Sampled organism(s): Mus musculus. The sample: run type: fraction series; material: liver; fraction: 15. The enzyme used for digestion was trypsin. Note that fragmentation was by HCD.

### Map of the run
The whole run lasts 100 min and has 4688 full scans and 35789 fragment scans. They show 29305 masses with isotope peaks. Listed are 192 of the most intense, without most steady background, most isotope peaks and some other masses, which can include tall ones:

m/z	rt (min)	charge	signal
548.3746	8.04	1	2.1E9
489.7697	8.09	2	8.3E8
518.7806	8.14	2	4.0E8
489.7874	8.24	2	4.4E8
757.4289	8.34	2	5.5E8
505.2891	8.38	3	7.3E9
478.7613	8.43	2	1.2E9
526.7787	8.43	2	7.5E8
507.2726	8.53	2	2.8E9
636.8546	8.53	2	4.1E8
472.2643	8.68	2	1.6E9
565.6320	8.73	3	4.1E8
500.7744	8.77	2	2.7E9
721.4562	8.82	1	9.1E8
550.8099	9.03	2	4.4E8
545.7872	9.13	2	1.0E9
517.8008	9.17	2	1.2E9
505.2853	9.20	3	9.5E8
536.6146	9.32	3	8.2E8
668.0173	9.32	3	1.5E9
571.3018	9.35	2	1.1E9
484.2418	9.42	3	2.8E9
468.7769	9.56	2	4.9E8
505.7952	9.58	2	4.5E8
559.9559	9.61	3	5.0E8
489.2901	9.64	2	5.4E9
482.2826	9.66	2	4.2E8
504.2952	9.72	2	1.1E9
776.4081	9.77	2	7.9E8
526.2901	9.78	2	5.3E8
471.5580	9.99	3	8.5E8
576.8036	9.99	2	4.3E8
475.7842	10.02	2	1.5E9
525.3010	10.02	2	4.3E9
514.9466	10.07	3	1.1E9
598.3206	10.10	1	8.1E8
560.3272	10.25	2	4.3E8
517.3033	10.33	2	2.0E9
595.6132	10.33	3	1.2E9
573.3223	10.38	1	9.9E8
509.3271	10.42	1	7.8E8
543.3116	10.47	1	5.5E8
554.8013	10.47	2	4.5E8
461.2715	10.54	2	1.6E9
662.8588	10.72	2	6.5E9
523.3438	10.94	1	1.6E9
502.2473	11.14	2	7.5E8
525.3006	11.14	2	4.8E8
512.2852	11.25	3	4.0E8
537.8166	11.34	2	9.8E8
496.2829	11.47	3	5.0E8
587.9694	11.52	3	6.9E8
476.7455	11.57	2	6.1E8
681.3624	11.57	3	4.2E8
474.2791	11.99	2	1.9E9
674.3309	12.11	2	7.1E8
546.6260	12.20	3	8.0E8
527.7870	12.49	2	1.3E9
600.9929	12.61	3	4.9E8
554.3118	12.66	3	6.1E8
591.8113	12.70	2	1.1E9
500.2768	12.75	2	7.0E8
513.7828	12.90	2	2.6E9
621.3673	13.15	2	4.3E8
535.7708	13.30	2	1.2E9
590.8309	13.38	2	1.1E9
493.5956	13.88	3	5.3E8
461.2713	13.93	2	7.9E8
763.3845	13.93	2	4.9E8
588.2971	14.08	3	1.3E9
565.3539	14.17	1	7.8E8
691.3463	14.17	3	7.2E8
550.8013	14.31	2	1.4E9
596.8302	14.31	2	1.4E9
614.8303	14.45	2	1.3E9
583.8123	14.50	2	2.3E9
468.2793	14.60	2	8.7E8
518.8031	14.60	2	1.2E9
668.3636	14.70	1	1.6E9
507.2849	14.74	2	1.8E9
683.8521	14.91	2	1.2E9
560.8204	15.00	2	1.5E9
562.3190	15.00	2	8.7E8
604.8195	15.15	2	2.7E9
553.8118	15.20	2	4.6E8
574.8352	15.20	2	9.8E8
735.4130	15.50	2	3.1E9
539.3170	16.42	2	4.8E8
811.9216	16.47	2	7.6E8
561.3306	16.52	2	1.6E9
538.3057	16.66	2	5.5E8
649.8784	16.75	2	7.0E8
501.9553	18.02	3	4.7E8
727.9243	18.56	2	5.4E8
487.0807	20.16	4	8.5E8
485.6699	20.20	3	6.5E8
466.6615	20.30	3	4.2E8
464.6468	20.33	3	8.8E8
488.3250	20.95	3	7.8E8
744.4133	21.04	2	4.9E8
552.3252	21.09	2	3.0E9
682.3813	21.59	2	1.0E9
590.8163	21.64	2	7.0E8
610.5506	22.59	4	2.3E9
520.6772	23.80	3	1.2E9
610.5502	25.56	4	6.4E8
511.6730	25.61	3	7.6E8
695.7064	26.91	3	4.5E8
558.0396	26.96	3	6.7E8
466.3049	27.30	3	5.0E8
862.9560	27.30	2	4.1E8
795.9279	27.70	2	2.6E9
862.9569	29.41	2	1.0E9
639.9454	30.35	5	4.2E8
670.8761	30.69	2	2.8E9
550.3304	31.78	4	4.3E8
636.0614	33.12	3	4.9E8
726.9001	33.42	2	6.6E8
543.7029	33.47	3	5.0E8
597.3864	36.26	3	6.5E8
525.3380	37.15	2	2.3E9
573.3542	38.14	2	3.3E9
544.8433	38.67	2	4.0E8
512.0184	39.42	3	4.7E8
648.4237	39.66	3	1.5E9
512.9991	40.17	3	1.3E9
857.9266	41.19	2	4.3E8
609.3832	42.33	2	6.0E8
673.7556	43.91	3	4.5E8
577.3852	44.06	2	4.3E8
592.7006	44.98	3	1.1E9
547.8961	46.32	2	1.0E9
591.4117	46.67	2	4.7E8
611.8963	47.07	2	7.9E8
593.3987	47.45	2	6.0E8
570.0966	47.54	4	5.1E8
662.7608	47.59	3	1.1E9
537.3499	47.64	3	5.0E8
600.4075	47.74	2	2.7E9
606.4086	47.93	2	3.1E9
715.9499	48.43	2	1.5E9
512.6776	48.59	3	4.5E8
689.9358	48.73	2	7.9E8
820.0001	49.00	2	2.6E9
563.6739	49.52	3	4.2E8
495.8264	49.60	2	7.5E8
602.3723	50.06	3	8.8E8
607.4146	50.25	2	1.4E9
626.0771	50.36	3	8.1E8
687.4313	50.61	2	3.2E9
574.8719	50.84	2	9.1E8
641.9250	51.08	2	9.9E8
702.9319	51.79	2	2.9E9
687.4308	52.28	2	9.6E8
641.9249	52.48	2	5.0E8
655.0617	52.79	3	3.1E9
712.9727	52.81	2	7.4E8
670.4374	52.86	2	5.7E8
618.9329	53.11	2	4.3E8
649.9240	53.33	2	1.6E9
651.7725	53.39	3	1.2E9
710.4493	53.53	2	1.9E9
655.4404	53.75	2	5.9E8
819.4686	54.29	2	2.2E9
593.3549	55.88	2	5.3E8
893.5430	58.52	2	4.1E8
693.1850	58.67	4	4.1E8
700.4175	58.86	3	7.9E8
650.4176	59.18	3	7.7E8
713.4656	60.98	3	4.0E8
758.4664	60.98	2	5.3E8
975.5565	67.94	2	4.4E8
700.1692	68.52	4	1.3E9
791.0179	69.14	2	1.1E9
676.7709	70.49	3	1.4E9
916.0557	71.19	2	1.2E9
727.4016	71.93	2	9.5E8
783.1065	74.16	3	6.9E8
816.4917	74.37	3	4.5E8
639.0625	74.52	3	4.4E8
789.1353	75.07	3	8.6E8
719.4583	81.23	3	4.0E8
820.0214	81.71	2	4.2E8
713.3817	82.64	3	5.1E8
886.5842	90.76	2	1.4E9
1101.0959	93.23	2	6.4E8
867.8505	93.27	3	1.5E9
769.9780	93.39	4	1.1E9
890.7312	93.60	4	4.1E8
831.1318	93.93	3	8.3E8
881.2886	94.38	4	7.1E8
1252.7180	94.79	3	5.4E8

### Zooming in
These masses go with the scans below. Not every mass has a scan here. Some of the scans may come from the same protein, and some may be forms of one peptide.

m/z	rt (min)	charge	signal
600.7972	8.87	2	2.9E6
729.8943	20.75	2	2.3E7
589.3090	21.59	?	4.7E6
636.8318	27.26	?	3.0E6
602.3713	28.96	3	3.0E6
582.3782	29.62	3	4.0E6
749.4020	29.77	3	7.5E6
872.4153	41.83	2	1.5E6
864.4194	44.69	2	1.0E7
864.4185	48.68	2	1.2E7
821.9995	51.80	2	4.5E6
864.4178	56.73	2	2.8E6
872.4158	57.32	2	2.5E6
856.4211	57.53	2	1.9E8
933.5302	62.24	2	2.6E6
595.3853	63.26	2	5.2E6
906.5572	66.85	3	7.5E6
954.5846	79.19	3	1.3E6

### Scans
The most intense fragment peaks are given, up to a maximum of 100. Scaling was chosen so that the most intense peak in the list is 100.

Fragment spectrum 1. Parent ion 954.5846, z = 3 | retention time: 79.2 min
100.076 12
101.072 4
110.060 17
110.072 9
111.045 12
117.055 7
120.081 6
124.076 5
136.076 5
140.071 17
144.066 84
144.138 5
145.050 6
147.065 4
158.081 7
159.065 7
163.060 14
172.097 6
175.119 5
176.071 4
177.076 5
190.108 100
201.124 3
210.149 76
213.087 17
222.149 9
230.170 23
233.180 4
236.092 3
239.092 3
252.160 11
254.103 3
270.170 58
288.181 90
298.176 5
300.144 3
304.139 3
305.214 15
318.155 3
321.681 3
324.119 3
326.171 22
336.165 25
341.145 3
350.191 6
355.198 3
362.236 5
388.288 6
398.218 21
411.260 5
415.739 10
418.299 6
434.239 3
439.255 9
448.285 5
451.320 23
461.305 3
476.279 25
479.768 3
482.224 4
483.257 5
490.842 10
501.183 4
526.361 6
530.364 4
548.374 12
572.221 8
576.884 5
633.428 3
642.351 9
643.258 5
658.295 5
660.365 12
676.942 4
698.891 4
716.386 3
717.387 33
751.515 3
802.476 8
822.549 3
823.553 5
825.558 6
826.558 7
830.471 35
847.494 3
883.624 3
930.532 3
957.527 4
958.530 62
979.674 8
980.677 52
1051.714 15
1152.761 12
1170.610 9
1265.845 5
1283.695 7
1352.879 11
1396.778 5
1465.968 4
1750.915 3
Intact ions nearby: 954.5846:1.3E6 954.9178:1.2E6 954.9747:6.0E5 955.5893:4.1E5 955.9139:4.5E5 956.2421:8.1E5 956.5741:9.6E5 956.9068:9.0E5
Leading candidate: [TMTpro]-GNPSGIQPDLLISLTAPK[TMTpro]K[TMTpro]
Reliability: firm
Competing matches: none in contention
Peak annotations:
451.320: y_1
883.624: y_2
980.677: y_3
490.842: y_3 2+
1051.714: y_4
526.361: y_4 2+
1152.761: y_5
576.884: y_5 2+
1265.845: y_6
633.428: y_6 2+
1352.879: y_7
676.942: y_7 2+
1465.968: y_8
362.236: b_1
476.279: b_2
660.365: b_4
717.387: b_5
830.471: b_6
958.530: b_7
1170.610: b_9
1283.695: b_10
1396.778: b_11
642.351: b_4-H2O
448.285: a_2
802.476: a_6
930.532: a_7
326.171: int(PDL)
341.145: int(QPD)
355.198: int(PSGI)
439.255: int(PDLL)
483.257: int(PSGIQ)
101.072: imm(Q)
305.214: cleaved tag

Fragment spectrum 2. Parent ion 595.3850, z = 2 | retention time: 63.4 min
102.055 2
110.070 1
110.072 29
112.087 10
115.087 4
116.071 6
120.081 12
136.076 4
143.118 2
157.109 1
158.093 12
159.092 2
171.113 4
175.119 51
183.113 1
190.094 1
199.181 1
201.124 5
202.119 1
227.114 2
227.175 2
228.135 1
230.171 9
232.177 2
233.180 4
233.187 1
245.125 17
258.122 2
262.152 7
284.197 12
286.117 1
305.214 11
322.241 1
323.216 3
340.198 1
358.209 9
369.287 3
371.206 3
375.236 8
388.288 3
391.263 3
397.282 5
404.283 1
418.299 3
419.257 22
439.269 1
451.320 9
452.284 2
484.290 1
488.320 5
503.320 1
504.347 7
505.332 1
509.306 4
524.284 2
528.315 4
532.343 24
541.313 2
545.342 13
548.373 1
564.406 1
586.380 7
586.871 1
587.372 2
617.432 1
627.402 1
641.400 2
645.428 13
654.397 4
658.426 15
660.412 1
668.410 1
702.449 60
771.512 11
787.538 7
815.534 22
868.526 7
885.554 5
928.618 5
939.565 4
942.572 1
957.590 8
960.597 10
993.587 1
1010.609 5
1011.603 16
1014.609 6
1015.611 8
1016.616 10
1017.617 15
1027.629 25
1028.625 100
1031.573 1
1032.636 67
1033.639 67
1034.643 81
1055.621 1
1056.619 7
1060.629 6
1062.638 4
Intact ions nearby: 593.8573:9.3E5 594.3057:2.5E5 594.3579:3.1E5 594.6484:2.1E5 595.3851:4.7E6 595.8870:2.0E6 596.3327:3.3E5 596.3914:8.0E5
Leading candidate: [TMTpro]-NILGILSR
Reliability: firm
Competing matches: none in contention
Peak annotations:
175.119: y_1
262.152: y_2
375.236: y_3
488.320: y_4
545.342: y_5
658.426: y_6
771.512: y_7
419.257: b_1
532.343: b_2
645.428: b_3
702.449: b_4
815.534: b_5
928.618: b_6
157.109: y_1-H2O
158.093: y_1-NH3
245.125: y_2-NH3
358.209: y_3-NH3
528.315: y_5-NH3
641.400: y_6-NH3
391.263: a_1
504.347: a_2
617.432: a_3
787.538: a_5
586.380: parent-H2O 2+
586.871: parent-NH3 2+
284.197: int(ILG)
397.282: int(ILGI)
112.087: imm(R-NH3)
305.214: cleaved tag
587.372: parent-NH3 2+ iso1

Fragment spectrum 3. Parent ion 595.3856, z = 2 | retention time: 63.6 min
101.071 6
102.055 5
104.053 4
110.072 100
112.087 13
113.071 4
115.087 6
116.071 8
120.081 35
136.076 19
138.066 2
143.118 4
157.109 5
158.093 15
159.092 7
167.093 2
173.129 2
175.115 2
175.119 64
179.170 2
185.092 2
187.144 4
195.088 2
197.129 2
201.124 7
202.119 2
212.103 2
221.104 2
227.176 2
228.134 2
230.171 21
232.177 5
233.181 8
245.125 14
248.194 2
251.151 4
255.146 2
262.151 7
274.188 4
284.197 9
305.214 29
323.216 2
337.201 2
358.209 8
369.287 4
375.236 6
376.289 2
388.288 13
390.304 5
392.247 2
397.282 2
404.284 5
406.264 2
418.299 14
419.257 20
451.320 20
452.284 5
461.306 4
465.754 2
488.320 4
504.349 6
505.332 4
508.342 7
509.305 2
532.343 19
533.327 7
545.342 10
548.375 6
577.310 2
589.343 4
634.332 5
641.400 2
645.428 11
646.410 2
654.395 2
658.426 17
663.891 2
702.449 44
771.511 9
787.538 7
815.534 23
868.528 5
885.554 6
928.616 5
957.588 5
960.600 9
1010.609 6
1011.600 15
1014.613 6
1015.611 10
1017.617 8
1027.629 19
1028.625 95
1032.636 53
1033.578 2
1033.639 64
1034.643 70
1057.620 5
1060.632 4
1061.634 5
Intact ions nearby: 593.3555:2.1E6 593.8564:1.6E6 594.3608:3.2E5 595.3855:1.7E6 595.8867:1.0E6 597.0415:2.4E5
The same precursor as scan 2 and at about the same time. Recurring here: scan 2's b_6, y_1, y_2, y_3, y_4, y_5, y_6 and y_7.
Leading candidate: [TMTpro]-NILGILSR
Reliability: firm
Competing matches: none in contention
Peak annotations:
175.119: y_1
262.151: y_2
375.236: y_3
488.320: y_4
545.342: y_5
658.426: y_6
771.511: y_7
419.257: b_1
532.343: b_2
645.428: b_3
702.449: b_4
815.534: b_5
928.616: b_6
157.109: y_1-H2O
158.093: y_1-NH3
245.125: y_2-NH3
358.209: y_3-NH3
641.400: y_6-NH3
504.349: a_2
787.538: a_5
284.197: int(ILG)
397.282: int(ILGI)
112.087: imm(R-NH3)
305.214: cleaved tag

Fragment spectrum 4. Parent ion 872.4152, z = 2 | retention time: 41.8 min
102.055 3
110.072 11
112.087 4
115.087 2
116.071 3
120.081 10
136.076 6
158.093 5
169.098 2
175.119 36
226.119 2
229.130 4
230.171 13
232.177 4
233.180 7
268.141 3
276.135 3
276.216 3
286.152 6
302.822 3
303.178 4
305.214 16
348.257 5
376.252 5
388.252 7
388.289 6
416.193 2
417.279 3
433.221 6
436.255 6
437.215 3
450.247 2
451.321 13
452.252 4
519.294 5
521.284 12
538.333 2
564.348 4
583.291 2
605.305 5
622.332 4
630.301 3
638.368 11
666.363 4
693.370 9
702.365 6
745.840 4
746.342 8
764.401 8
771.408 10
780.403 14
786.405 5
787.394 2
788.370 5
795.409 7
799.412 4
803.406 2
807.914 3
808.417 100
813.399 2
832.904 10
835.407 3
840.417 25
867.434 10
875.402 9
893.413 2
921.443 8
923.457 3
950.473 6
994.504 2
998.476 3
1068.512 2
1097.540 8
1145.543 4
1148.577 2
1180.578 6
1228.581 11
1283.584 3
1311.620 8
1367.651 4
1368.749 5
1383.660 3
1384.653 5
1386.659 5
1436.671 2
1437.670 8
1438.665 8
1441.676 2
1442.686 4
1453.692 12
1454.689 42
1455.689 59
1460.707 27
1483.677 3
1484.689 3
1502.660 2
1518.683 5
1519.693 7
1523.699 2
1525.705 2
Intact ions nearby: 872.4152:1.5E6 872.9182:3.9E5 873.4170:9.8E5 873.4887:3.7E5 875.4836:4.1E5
Leading candidate: [TMTpro]-M[Oxidation]M[Oxidation]FMSSATAFQR
Reliability: firm
Competing matches: none in contention
Peak annotations:
175.119: y_1
303.178: y_2
450.247: y_3
521.284: y_4
622.332: y_5
693.370: y_6
780.403: y_7
867.434: y_8
998.476: y_9
1145.543: y_10
452.252: b_1
158.093: y_1-NH3
286.152: y_2-NH3
433.221: y_3-NH3
605.305: y_5-NH3
1228.581: y_11-CH4SO
813.399: b_4-CH4SO
840.417: parent-CH4SO 2+
112.087: imm(R-NH3)
120.081: imm(F)
305.214: cleaved tag

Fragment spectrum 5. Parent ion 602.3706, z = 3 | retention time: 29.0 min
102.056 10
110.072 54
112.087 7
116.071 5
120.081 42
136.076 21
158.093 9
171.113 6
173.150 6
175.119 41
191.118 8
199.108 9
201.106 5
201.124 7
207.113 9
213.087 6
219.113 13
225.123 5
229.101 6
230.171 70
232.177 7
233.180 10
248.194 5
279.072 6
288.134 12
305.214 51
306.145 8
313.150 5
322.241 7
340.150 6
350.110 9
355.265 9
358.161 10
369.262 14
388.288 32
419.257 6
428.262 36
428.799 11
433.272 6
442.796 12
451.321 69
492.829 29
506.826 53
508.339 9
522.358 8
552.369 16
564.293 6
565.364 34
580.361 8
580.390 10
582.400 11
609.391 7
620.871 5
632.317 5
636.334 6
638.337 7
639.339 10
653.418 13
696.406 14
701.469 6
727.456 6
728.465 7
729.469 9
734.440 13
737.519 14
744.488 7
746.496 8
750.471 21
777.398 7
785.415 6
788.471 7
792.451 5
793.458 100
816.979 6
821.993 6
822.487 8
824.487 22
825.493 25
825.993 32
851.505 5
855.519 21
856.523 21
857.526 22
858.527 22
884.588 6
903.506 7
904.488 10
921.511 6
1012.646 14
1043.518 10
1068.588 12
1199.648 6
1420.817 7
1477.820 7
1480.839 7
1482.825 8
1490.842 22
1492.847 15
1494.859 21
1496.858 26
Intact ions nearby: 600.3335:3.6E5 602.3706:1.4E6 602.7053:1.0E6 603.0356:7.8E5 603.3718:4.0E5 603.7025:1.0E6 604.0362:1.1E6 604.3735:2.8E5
Leading candidate: [TMTpro]-K[TMTpro]FQPMNK[TMTpro]
Reliability: firm
Competing matches: none in contention
Peak annotations:
451.321: y_1
565.364: y_2
696.406: y_3
793.458: y_4
921.511: y_5
1068.588: y_6
737.519: b_1
369.262: b_1 2+
884.588: b_2
442.796: b_2 2+
1012.646: b_3
506.826: b_3 2+
620.871: b_5 2+
904.488: y_5-NH3
120.081: imm(F)
305.214: cleaved tag

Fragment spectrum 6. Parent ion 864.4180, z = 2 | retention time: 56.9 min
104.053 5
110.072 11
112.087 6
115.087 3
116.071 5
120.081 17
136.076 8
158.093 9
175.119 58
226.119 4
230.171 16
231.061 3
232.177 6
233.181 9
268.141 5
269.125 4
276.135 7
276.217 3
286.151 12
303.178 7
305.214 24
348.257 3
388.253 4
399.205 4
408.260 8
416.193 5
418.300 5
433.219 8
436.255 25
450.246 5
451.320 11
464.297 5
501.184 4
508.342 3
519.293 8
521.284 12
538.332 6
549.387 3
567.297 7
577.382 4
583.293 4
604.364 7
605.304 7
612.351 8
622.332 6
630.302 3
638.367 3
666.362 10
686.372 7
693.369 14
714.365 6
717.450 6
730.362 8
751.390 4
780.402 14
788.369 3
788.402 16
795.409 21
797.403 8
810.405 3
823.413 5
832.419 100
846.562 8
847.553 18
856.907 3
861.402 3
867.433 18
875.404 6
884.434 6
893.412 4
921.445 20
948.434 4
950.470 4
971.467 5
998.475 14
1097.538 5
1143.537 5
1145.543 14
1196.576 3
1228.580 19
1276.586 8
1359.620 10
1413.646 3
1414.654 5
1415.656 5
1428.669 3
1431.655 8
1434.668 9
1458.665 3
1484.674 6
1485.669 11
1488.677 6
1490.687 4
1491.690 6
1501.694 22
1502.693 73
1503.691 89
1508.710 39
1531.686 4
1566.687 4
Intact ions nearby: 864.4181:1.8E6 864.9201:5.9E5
Against scan 4, the neutral mass is about 15.99 Da lighter. Shared peaks include scan 4's y_3, y_4, y_5, y_6, y_7, y_8, y_9 and y_10. Moved by the same mass: that scan's b_1 to 436.255.
Leading candidate: [TMTpro]-MM[Oxidation]FMSSATAFQR
Reliability: fair
Competing matches: [TMTpro]-M[Oxidation]MFMSSATAFQR (speculative)
Peak annotations, taking the likeliest candidate:
175.119: y_1
303.178: y_2
450.246: y_3
521.284: y_4
622.332: y_5
693.369: y_6
780.402: y_7
867.433: y_8
998.475: y_9
1145.543: y_10
436.255: b_1
583.293: b_2
730.362: b_3
861.402: b_4
948.434: b_5
158.093: y_1-NH3
286.151: y_2-NH3
433.219: y_3-NH3
605.304: y_5-NH3
1228.580: y_11-CH4SO
519.293: b_2-CH4SO
666.362: b_3-CH4SO
797.403: b_4-CH4SO
884.434: b_5-CH4SO
971.467: b_6-CH4SO
408.260: a_1
832.419: parent-CH4SO 2+
104.053: imm(M)
112.087: imm(R-NH3)
120.081: imm(F)
305.214: cleaved tag

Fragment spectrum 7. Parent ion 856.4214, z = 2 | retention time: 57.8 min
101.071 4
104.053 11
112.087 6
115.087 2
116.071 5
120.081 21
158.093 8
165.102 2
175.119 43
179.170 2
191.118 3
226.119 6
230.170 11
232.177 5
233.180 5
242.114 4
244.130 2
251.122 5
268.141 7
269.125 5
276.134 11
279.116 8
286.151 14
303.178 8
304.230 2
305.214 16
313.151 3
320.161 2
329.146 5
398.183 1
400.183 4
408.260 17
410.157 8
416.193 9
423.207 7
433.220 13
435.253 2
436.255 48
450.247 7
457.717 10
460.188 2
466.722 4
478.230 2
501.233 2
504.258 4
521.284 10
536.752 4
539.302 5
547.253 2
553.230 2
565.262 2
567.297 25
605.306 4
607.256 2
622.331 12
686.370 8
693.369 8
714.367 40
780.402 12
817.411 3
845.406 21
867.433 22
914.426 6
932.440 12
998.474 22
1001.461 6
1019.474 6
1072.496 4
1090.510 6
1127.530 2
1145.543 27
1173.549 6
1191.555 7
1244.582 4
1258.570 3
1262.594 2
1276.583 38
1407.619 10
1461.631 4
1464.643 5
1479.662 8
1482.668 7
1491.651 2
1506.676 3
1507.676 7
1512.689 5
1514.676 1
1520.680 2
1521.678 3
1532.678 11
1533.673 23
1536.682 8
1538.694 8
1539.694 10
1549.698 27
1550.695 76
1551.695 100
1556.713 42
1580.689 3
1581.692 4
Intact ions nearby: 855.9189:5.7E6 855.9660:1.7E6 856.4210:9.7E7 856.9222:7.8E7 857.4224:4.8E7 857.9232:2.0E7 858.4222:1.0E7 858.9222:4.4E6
Compared with scan 4, the neutral mass is about 31.99 Da lighter. Shared peaks include scan 4's y_3, y_4, y_5, y_6, y_7, y_8, y_9 and y_10.
Leading candidate: [TMTpro]-MMFMSSATAFQR
Reliability: firm
Competing matches: none in contention
Peak annotations:
175.119: y_1
303.178: y_2
450.247: y_3
521.284: y_4
622.331: y_5
693.369: y_6
780.402: y_7
867.433: y_8
998.474: y_9
1145.543: y_10
1276.583: y_11
436.255: b_1
567.297: b_2
714.367: b_3
845.406: b_4
932.440: b_5
1019.474: b_6
1090.510: b_7
1191.555: b_8
1262.594: b_9
158.093: y_1-NH3
286.151: y_2-NH3
433.220: y_3-NH3
504.258: y_4-NH3
605.306: y_5-NH3
1127.530: y_10-H2O
1258.570: y_11-H2O
914.426: b_5-H2O
1001.461: b_6-H2O
1072.496: b_7-H2O
1173.549: b_8-H2O
1244.582: b_9-H2O
1520.680: b_11-NH3
408.260: a_1
539.302: a_2
686.370: a_3
817.411: a_4
226.119: int(ATA-H2O)
244.130: int(ATA)
251.122: int(MF-CO)
276.134: int(FQ)
279.116: int(MF)
320.161: int(TAF)
410.157: int(MFM)
101.071: imm(Q)
104.053: imm(M)
112.087: imm(R-NH3)
120.081: imm(F)
305.214: cleaved tag

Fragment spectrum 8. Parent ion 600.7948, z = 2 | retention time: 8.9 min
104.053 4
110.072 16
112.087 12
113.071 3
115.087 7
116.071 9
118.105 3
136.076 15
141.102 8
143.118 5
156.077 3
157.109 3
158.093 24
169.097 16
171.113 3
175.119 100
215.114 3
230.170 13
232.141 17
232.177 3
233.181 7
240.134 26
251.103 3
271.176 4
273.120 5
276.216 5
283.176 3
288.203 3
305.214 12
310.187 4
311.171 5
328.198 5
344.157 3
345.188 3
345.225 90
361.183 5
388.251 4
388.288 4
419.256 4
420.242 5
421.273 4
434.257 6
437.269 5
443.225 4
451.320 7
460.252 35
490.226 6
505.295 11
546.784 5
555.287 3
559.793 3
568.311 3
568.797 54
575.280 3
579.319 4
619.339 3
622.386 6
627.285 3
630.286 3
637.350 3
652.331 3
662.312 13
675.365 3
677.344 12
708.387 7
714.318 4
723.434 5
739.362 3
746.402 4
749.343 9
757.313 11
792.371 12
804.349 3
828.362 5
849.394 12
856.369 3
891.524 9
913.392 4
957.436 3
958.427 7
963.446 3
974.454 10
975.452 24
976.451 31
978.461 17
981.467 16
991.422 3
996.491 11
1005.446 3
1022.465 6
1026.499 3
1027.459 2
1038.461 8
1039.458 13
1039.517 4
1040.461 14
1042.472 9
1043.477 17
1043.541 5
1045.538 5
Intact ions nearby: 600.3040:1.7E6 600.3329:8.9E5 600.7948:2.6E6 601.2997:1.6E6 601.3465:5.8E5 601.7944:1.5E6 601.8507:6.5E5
Leading candidate: [TMTpro]-M[Oxidation]SSDDGIR
Reliability: good
Competing matches: none in contention
Peak annotations:
175.119: y_1
288.203: y_2
345.225: y_3
460.252: y_4
575.280: y_5
662.312: y_6
749.343: y_7
856.369: b_5
913.392: b_6
157.109: y_1-H2O
158.093: y_1-NH3
271.176: y_2-NH3
328.198: y_3-NH3
443.225: y_4-NH3
677.344: b_4-CH4SO
792.371: b_5-CH4SO
849.394: b_6-CH4SO
568.797: parent-CH4SO 2+
104.053: imm(M)
112.087: imm(R-NH3)
305.214: cleaved tag
Apparently also in the isolation window: [TMTpro]-EAM[Oxidation]SAYNSHEEGR (3+, m/z 600.94): y_2 232.141, y_3 361.183, y_4 490.226, b_2 505.295, y_5 627.285, b_3 652.331, y_6 714.318, b_4 739.362, y_7 828.362, y_8 991.422

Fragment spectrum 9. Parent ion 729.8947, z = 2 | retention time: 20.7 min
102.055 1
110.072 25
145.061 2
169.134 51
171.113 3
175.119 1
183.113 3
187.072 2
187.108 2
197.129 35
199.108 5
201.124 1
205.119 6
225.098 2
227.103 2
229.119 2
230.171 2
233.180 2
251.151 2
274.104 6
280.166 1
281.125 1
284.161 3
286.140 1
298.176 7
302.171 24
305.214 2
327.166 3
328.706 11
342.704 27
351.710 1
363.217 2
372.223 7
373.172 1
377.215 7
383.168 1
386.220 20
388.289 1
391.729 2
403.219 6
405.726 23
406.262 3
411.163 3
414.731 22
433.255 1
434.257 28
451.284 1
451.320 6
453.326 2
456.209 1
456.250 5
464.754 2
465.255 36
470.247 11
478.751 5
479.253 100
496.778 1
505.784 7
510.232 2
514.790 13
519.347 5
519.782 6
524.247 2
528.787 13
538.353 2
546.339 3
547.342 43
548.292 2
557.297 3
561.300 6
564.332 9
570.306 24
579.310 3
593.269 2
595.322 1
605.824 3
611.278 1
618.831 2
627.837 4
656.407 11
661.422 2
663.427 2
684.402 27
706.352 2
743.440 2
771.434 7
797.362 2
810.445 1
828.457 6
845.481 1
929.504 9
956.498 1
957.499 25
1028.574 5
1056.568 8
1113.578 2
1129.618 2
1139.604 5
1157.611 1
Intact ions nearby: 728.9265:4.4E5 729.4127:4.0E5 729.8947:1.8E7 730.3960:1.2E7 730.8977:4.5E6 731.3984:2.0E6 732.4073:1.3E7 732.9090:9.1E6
Leading candidate: [TMTpro]-ELHSGEVTPVS
Reliability: firm
Competing matches: none in contention
Peak annotations:
205.119: y_2
302.171: y_3
403.219: y_4
434.257: b_1
547.342: b_2
684.402: b_3
771.434: b_4
828.457: b_5
414.731: b_5 2+
957.499: b_6
479.253: b_6 2+
1056.568: b_7
528.787: b_7 2+
1157.611: b_8
579.310: b_8 2+
627.837: b_9 2+
187.108: y_2-H2O
284.161: y_3-H2O
810.445: b_5-H2O
405.726: b_5-H2O 2+
470.247: b_6-H2O 2+
519.782: b_7-H2O 2+
1139.604: b_8-H2O
570.306: b_8-H2O 2+
618.831: b_9-H2O 2+
406.262: a_1
519.347: a_2
656.407: a_3
743.440: a_4
929.504: a_6
1028.574: a_7
1129.618: a_8
145.061: int(SG)
169.134: int(PV-CO)
171.113: int(TP-CO)
183.113: int(VT-H2O)
187.072: int(GE)
197.129: int(PV)
199.108: int(TP)
201.124: int(VT)
225.098: int(HS)
229.119: int(EV)
251.151: int(LH)
274.104: int(SGE)
280.166: int(VTP-H2O)
286.140: int(GEV)
298.176: int(VTP)
373.172: int(SGEV)
411.163: int(HSGE)
102.055: imm(E)
110.072: imm(H)
305.214: cleaved tag

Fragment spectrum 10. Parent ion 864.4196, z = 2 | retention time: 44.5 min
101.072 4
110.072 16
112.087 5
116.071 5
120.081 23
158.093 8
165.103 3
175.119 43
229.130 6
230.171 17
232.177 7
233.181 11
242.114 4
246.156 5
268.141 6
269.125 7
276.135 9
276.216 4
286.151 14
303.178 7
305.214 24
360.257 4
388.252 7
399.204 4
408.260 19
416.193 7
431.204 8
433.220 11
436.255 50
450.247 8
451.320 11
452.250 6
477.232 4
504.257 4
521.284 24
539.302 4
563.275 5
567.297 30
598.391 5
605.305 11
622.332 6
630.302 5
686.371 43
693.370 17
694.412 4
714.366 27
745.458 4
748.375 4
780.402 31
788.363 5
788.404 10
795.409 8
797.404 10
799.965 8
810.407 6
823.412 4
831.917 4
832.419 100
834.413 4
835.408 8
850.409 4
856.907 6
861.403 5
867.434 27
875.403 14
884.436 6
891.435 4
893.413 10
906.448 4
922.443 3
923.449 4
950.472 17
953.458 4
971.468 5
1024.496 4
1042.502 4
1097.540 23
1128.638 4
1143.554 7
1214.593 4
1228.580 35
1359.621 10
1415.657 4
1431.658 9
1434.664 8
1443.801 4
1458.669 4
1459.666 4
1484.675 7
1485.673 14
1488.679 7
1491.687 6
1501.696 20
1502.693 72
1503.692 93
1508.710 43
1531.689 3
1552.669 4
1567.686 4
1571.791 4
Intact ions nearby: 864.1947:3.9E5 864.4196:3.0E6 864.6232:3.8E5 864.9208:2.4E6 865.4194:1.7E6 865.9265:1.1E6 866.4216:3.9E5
Against scan 4, the neutral mass is about 15.99 Da lighter. The peaks in common include that scan's y_1, y_2, y_3, y_4, y_5, y_6, y_7 and y_8. Moved by the same mass: that scan's b_1 to 436.255.
Leading candidate: [TMTpro]-MMFM[Oxidation]SSATAFQR
Reliability: firm
Competing matches: none in contention
Peak annotations:
175.119: y_1
303.178: y_2
450.247: y_3
521.284: y_4
622.332: y_5
693.370: y_6
780.402: y_7
867.434: y_8
436.255: b_1
567.297: b_2
714.366: b_3
861.403: b_4
158.093: y_1-NH3
286.151: y_2-NH3
433.220: y_3-NH3
504.257: y_4-NH3
605.305: y_5-NH3
850.409: y_8-NH3
950.472: y_9-CH4SO
1097.540: y_10-CH4SO
1228.580: y_11-CH4SO
797.404: b_4-CH4SO
884.436: b_5-CH4SO
971.468: b_6-CH4SO
1042.502: b_7-CH4SO
1143.554: b_8-CH4SO
1214.593: b_9-CH4SO
408.260: a_1
539.302: a_2
686.371: a_3
832.419: parent-CH4SO 2+
101.072: imm(Q)
112.087: imm(R-NH3)
120.081: imm(F)
305.214: cleaved tag

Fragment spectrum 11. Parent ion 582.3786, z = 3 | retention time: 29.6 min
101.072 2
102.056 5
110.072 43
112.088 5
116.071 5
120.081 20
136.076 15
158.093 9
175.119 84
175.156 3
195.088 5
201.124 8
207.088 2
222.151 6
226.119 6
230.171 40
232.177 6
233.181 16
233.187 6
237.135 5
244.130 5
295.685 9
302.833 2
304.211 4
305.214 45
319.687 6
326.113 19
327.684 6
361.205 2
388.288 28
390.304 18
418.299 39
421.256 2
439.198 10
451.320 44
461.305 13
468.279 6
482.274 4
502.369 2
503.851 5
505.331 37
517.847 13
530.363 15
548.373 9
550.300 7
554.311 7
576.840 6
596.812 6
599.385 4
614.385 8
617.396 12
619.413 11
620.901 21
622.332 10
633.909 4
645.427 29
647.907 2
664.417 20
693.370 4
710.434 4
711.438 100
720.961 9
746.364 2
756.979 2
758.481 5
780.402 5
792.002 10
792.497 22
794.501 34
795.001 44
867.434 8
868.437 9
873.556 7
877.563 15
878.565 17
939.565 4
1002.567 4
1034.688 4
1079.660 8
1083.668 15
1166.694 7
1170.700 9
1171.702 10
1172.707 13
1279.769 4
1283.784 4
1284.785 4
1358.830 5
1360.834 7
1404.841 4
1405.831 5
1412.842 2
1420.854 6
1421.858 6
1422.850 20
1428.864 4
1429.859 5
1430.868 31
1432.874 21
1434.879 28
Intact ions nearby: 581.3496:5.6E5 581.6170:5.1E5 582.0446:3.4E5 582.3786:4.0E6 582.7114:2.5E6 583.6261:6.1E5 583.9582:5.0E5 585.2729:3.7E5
Leading candidate: [TMTpro]-LSPK[TMTpro]PYK[TMTpro]
Reliability: good
Competing matches: none in contention
Peak annotations:
451.320: y_1
614.385: y_2
711.438: y_3
620.901: y_5 2+
664.417: y_6 2+
418.299: b_1
505.331: b_2
1034.688: b_4
517.847: b_4 2+
647.907: b_6 2+
390.304: a_1
599.385: int(SPK[TMTpro]-H2O)
617.396: int(SPK[TMTpro])
136.076: imm(Y)
305.214: cleaved tag

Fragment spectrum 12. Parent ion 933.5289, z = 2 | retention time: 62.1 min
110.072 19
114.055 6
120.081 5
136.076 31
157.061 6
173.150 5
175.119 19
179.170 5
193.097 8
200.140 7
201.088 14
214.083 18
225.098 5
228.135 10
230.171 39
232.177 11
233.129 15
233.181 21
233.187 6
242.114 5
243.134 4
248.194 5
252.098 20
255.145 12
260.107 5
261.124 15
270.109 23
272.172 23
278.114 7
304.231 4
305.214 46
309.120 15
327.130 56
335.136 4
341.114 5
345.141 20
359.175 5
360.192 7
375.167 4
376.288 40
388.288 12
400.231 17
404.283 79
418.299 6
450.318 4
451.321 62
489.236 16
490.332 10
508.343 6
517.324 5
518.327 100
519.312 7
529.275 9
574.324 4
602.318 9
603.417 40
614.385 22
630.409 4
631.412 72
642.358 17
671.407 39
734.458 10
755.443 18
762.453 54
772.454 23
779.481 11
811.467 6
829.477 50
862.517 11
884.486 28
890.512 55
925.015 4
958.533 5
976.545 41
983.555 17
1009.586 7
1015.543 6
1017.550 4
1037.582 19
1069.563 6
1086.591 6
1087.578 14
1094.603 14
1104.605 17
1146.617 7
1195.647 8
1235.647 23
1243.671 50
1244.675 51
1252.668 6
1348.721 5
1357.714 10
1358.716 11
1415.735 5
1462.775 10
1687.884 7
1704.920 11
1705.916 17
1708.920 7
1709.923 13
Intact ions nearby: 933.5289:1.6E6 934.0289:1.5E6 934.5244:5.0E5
Leading candidate: [TMTpro]-VNIMQFGTGYK[TMTpro]
Reliability: firm
Competing matches: none in contention
Peak annotations:
451.321: y_1
614.385: y_2
671.407: y_3
772.454: y_4
829.477: y_5
976.545: y_6
1104.605: y_7
1235.647: y_8
1348.721: y_9
1462.775: y_10
404.283: b_1
518.327: b_2
631.412: b_3
762.453: b_4
890.512: b_5
1037.582: b_6
1094.603: b_7
1195.647: b_8
1252.668: b_9
1415.735: b_10
811.467: y_5-H2O
958.533: y_6-H2O
1086.591: y_7-H2O
1087.578: y_7-NH3
376.288: a_1
490.332: a_2
603.417: a_3
734.458: a_4
862.517: a_5
1009.586: a_6
925.015: parent-NH3 2+
200.140: int(NI-CO)
228.135: int(NI)
260.107: int(MQ)
359.175: int(NIM)
120.081: imm(F)
136.076: imm(Y)
305.214: cleaved tag

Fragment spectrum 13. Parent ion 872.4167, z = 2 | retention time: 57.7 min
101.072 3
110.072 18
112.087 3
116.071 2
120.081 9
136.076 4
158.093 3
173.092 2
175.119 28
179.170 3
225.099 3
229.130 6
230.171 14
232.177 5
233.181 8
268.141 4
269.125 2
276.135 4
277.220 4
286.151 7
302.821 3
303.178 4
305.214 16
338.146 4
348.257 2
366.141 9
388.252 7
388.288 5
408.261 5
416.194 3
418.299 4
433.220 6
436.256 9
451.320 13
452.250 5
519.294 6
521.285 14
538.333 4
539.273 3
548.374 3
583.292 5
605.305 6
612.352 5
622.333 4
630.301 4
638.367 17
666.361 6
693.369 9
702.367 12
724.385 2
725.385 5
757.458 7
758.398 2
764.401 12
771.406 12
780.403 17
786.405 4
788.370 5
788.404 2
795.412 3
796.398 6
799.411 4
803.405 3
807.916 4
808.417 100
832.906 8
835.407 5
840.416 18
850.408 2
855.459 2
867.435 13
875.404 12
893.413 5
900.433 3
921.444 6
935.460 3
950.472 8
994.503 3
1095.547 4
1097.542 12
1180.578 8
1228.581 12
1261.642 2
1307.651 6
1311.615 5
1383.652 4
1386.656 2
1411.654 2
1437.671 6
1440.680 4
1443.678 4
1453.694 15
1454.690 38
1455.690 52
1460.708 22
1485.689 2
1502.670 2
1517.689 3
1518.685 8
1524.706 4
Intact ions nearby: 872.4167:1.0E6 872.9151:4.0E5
Same precursor as scan 4, but 16 min later. A modification may sit on another residue here, which would move the fragments between the two sites. Recurring here: scan 4's y_1, y_2, y_4, y_5, y_6, y_7 and y_8.
Leading candidate: [TMTpro]-MM[Oxidation]FM[Oxidation]SSATAFQR
Reliability: tentative
Competing matches: [TMTpro]-M[Oxidation]MFM[Oxidation]SSATAFQR (speculative)
Peak annotations, taking the likeliest candidate:
175.119: y_1
303.178: y_2
521.285: y_4
622.333: y_5
693.369: y_6
780.403: y_7
867.435: y_8
436.256: b_1
583.292: b_2
158.093: y_1-NH3
286.151: y_2-NH3
433.220: y_3-NH3
605.305: y_5-NH3
850.408: y_8-NH3
950.472: y_9-CH4SO
1097.542: y_10-CH4SO
519.294: b_2-CH4SO
666.361: b_3-CH4SO
900.433: b_5-CH4SO
408.261: a_1
702.367: a_3
840.416: parent-CH4SO 2+
101.072: imm(Q)
112.087: imm(R-NH3)
120.081: imm(F)
305.214: cleaved tag

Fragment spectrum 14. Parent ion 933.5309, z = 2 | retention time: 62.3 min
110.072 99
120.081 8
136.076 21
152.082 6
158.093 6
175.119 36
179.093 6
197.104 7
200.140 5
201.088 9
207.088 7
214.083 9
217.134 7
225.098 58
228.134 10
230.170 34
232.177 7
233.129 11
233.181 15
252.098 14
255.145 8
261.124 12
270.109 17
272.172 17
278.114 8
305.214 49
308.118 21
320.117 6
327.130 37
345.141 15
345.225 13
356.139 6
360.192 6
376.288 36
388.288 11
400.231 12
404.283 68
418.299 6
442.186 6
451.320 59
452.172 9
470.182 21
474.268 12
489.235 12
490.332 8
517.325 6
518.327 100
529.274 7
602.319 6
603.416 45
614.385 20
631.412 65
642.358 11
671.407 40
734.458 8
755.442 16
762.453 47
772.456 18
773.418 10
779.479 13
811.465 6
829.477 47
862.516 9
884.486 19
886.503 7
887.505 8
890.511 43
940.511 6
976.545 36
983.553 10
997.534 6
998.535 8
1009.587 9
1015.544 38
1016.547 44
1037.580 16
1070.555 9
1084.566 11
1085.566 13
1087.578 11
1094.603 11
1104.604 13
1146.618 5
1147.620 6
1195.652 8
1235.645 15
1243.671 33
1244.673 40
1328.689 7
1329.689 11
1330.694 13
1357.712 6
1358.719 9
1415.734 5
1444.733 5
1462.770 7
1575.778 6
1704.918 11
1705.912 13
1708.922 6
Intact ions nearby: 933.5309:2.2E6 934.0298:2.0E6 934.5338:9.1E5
The same precursor as scan 12 and at about the same time. Shared peaks include scan 12's y_2, y_3, y_4, y_5, y_6, y_7, y_8 and y_10.
Leading candidate: [TMTpro]-VNIMQFGTGYK[TMTpro]
Reliability: firm
Competing matches: none in contention
Peak annotations:
451.320: y_1
614.385: y_2
671.407: y_3
772.456: y_4
829.477: y_5
976.545: y_6
1104.604: y_7
1235.645: y_8
1462.770: y_10
404.283: b_1
518.327: b_2
631.412: b_3
762.453: b_4
890.511: b_5
1037.580: b_6
1094.603: b_7
1195.652: b_8
1415.734: b_10
811.465: y_5-H2O
1087.578: y_7-NH3
376.288: a_1
490.332: a_2
603.416: a_3
734.458: a_4
862.516: a_5
1009.587: a_6
200.140: int(NI-CO)
228.134: int(NI)
120.081: imm(F)
136.076: imm(Y)
305.214: cleaved tag

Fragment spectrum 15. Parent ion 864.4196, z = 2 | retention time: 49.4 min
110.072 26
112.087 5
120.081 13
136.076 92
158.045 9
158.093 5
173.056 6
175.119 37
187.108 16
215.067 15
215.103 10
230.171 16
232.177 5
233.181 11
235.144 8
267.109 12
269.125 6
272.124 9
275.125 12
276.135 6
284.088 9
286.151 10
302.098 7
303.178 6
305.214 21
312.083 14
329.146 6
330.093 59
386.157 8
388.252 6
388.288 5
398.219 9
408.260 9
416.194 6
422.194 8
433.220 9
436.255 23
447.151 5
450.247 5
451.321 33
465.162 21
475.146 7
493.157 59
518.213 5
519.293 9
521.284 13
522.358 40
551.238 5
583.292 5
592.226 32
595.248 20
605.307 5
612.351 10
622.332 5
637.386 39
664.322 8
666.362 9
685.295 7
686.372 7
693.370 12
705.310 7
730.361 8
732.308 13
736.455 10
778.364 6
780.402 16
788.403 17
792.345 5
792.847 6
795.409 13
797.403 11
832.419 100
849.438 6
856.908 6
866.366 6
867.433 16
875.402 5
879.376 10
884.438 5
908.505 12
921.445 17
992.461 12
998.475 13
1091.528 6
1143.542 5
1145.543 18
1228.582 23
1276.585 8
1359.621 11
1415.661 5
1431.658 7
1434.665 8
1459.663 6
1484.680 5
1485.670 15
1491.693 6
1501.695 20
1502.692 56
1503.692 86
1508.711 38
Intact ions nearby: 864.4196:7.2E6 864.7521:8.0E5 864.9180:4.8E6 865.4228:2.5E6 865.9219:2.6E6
The same precursor as scan 10, but 5 min later. A modification may sit on another residue here, which would move the fragments between the two sites. Recurring here: scan 10's y_1, y_2, y_3, y_4, y_5, y_6, y_7 and y_8.
Leading candidate: [TMTpro]-MM[Oxidation]FMSSATAFQR
Reliability: fair
Competing matches: [TMTpro]-M[Oxidation]MFMSSATAFQR (speculative)
Peak annotations, taking the likeliest candidate:
175.119: y_1
303.178: y_2
450.247: y_3
521.284: y_4
622.332: y_5
693.370: y_6
780.402: y_7
867.433: y_8
998.475: y_9
1145.543: y_10
436.255: b_1
583.292: b_2
730.361: b_3
158.093: y_1-NH3
286.151: y_2-NH3
433.220: y_3-NH3
605.307: y_5-NH3
1228.582: y_11-CH4SO
519.293: b_2-CH4SO
666.362: b_3-CH4SO
797.403: b_4-CH4SO
884.438: b_5-CH4SO
408.260: a_1
832.419: parent-CH4SO 2+
112.087: imm(R-NH3)
120.081: imm(F)
305.214: cleaved tag

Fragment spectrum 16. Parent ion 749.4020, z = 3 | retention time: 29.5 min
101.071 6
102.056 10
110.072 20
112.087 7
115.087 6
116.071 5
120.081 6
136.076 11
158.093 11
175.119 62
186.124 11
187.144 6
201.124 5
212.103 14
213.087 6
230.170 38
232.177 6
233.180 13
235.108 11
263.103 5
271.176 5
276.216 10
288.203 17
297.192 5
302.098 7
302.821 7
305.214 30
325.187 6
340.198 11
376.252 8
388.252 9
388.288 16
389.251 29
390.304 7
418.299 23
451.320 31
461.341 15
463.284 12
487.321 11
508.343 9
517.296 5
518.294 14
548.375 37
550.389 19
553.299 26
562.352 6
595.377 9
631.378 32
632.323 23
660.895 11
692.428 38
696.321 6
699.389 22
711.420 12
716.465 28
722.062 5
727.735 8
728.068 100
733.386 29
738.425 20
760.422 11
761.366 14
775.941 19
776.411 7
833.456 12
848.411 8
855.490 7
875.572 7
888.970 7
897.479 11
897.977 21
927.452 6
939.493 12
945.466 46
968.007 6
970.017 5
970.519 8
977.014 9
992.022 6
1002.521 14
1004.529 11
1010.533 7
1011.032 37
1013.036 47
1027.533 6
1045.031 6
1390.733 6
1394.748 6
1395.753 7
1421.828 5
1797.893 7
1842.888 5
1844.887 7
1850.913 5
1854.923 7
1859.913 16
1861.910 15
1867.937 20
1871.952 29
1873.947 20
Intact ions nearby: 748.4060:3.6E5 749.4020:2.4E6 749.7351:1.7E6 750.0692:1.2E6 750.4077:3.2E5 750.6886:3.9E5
Leading candidate: [TMTpro]-M[Oxidation]EDETQK[TMTpro]ELETLR
Reliability: firm
Competing matches: none in contention
Peak annotations:
175.119: y_1
288.203: y_2
389.251: y_3
518.294: y_4
631.378: y_5
760.422: y_6
660.895: y_8 2+
1421.828: y_9
711.420: y_9 2+
775.941: y_10 2+
833.456: y_11 2+
897.977: y_12 2+
696.321: b_3
158.093: y_1-NH3
271.176: y_2-NH3
186.124: y_3-H2O 2+
888.970: y_12-H2O 2+
517.296: b_2-CH4SO
632.323: b_3-CH4SO
761.366: b_4-CH4SO
1027.533: b_12-H2O 2+
553.299: a_2
728.068: parent-CH4SO 3+
101.071: imm(Q)
102.056: imm(E)
112.087: imm(R-NH3)
305.214: cleaved tag

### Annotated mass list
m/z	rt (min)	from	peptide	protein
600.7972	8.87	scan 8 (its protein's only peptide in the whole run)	[TMTpro]-M[Oxidation]SSDDGIR	Sntb1 (rests on one peptide)
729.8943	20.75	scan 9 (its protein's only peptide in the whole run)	[TMTpro]-ELHSGEVTPVS	Dtnb (rests on one peptide)
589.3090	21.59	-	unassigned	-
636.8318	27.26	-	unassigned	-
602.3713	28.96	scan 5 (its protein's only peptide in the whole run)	[TMTpro]-K[TMTpro]FQPMNK[TMTpro]	Spag7 (rests on one peptide)
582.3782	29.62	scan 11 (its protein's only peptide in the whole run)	[TMTpro]-LSPK[TMTpro]PYK[TMTpro]	Naip2 (rests on one peptide)
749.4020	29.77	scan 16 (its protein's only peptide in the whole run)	[TMTpro]-M[Oxidation]EDETQK[TMTpro]ELETLR	Pitpnb (rests on one peptide)
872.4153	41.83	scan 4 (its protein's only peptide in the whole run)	[TMTpro]-M[Oxidation]M[Oxidation]FMSSATAFQR	Mgst1 (rests on one peptide)
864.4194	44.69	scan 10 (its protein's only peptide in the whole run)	[TMTpro]-MMFM[Oxidation]SSATAFQR	Mgst1 (rests on one peptide)
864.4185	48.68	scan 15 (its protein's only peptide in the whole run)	[TMTpro]-MM[Oxidation]FMSSATAFQR (site uncertain)	Mgst1 (rests on one peptide)
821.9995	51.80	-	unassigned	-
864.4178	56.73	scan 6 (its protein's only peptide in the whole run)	[TMTpro]-MM[Oxidation]FMSSATAFQR (site uncertain)	Mgst1 (rests on one peptide)
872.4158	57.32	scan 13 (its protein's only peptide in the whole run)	[TMTpro]-MM[Oxidation]FM[Oxidation]SSATAFQR (site uncertain)	Mgst1 (rests on one peptide)
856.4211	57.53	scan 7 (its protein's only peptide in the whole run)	[TMTpro]-MMFMSSATAFQR	Mgst1 (rests on one peptide)
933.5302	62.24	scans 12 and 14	[TMTpro]-VNIMQFGTGYK[TMTpro]	Parp4
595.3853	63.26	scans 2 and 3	[TMTpro]-NILGILSR	Parp4
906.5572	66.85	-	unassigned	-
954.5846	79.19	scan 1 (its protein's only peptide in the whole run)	[TMTpro]-GNPSGIQPDLLISLTAPK[TMTpro]K[TMTpro]	Naxe (rests on one peptide)

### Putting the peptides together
- Scans 2, 3, 12 and 14: 2 peptides of Protein mono-ADP-ribosyltransferase PARP4 (Parp4, E9PYK3). These scans cover residues 437-444 and 905-915 of its 1969 residues.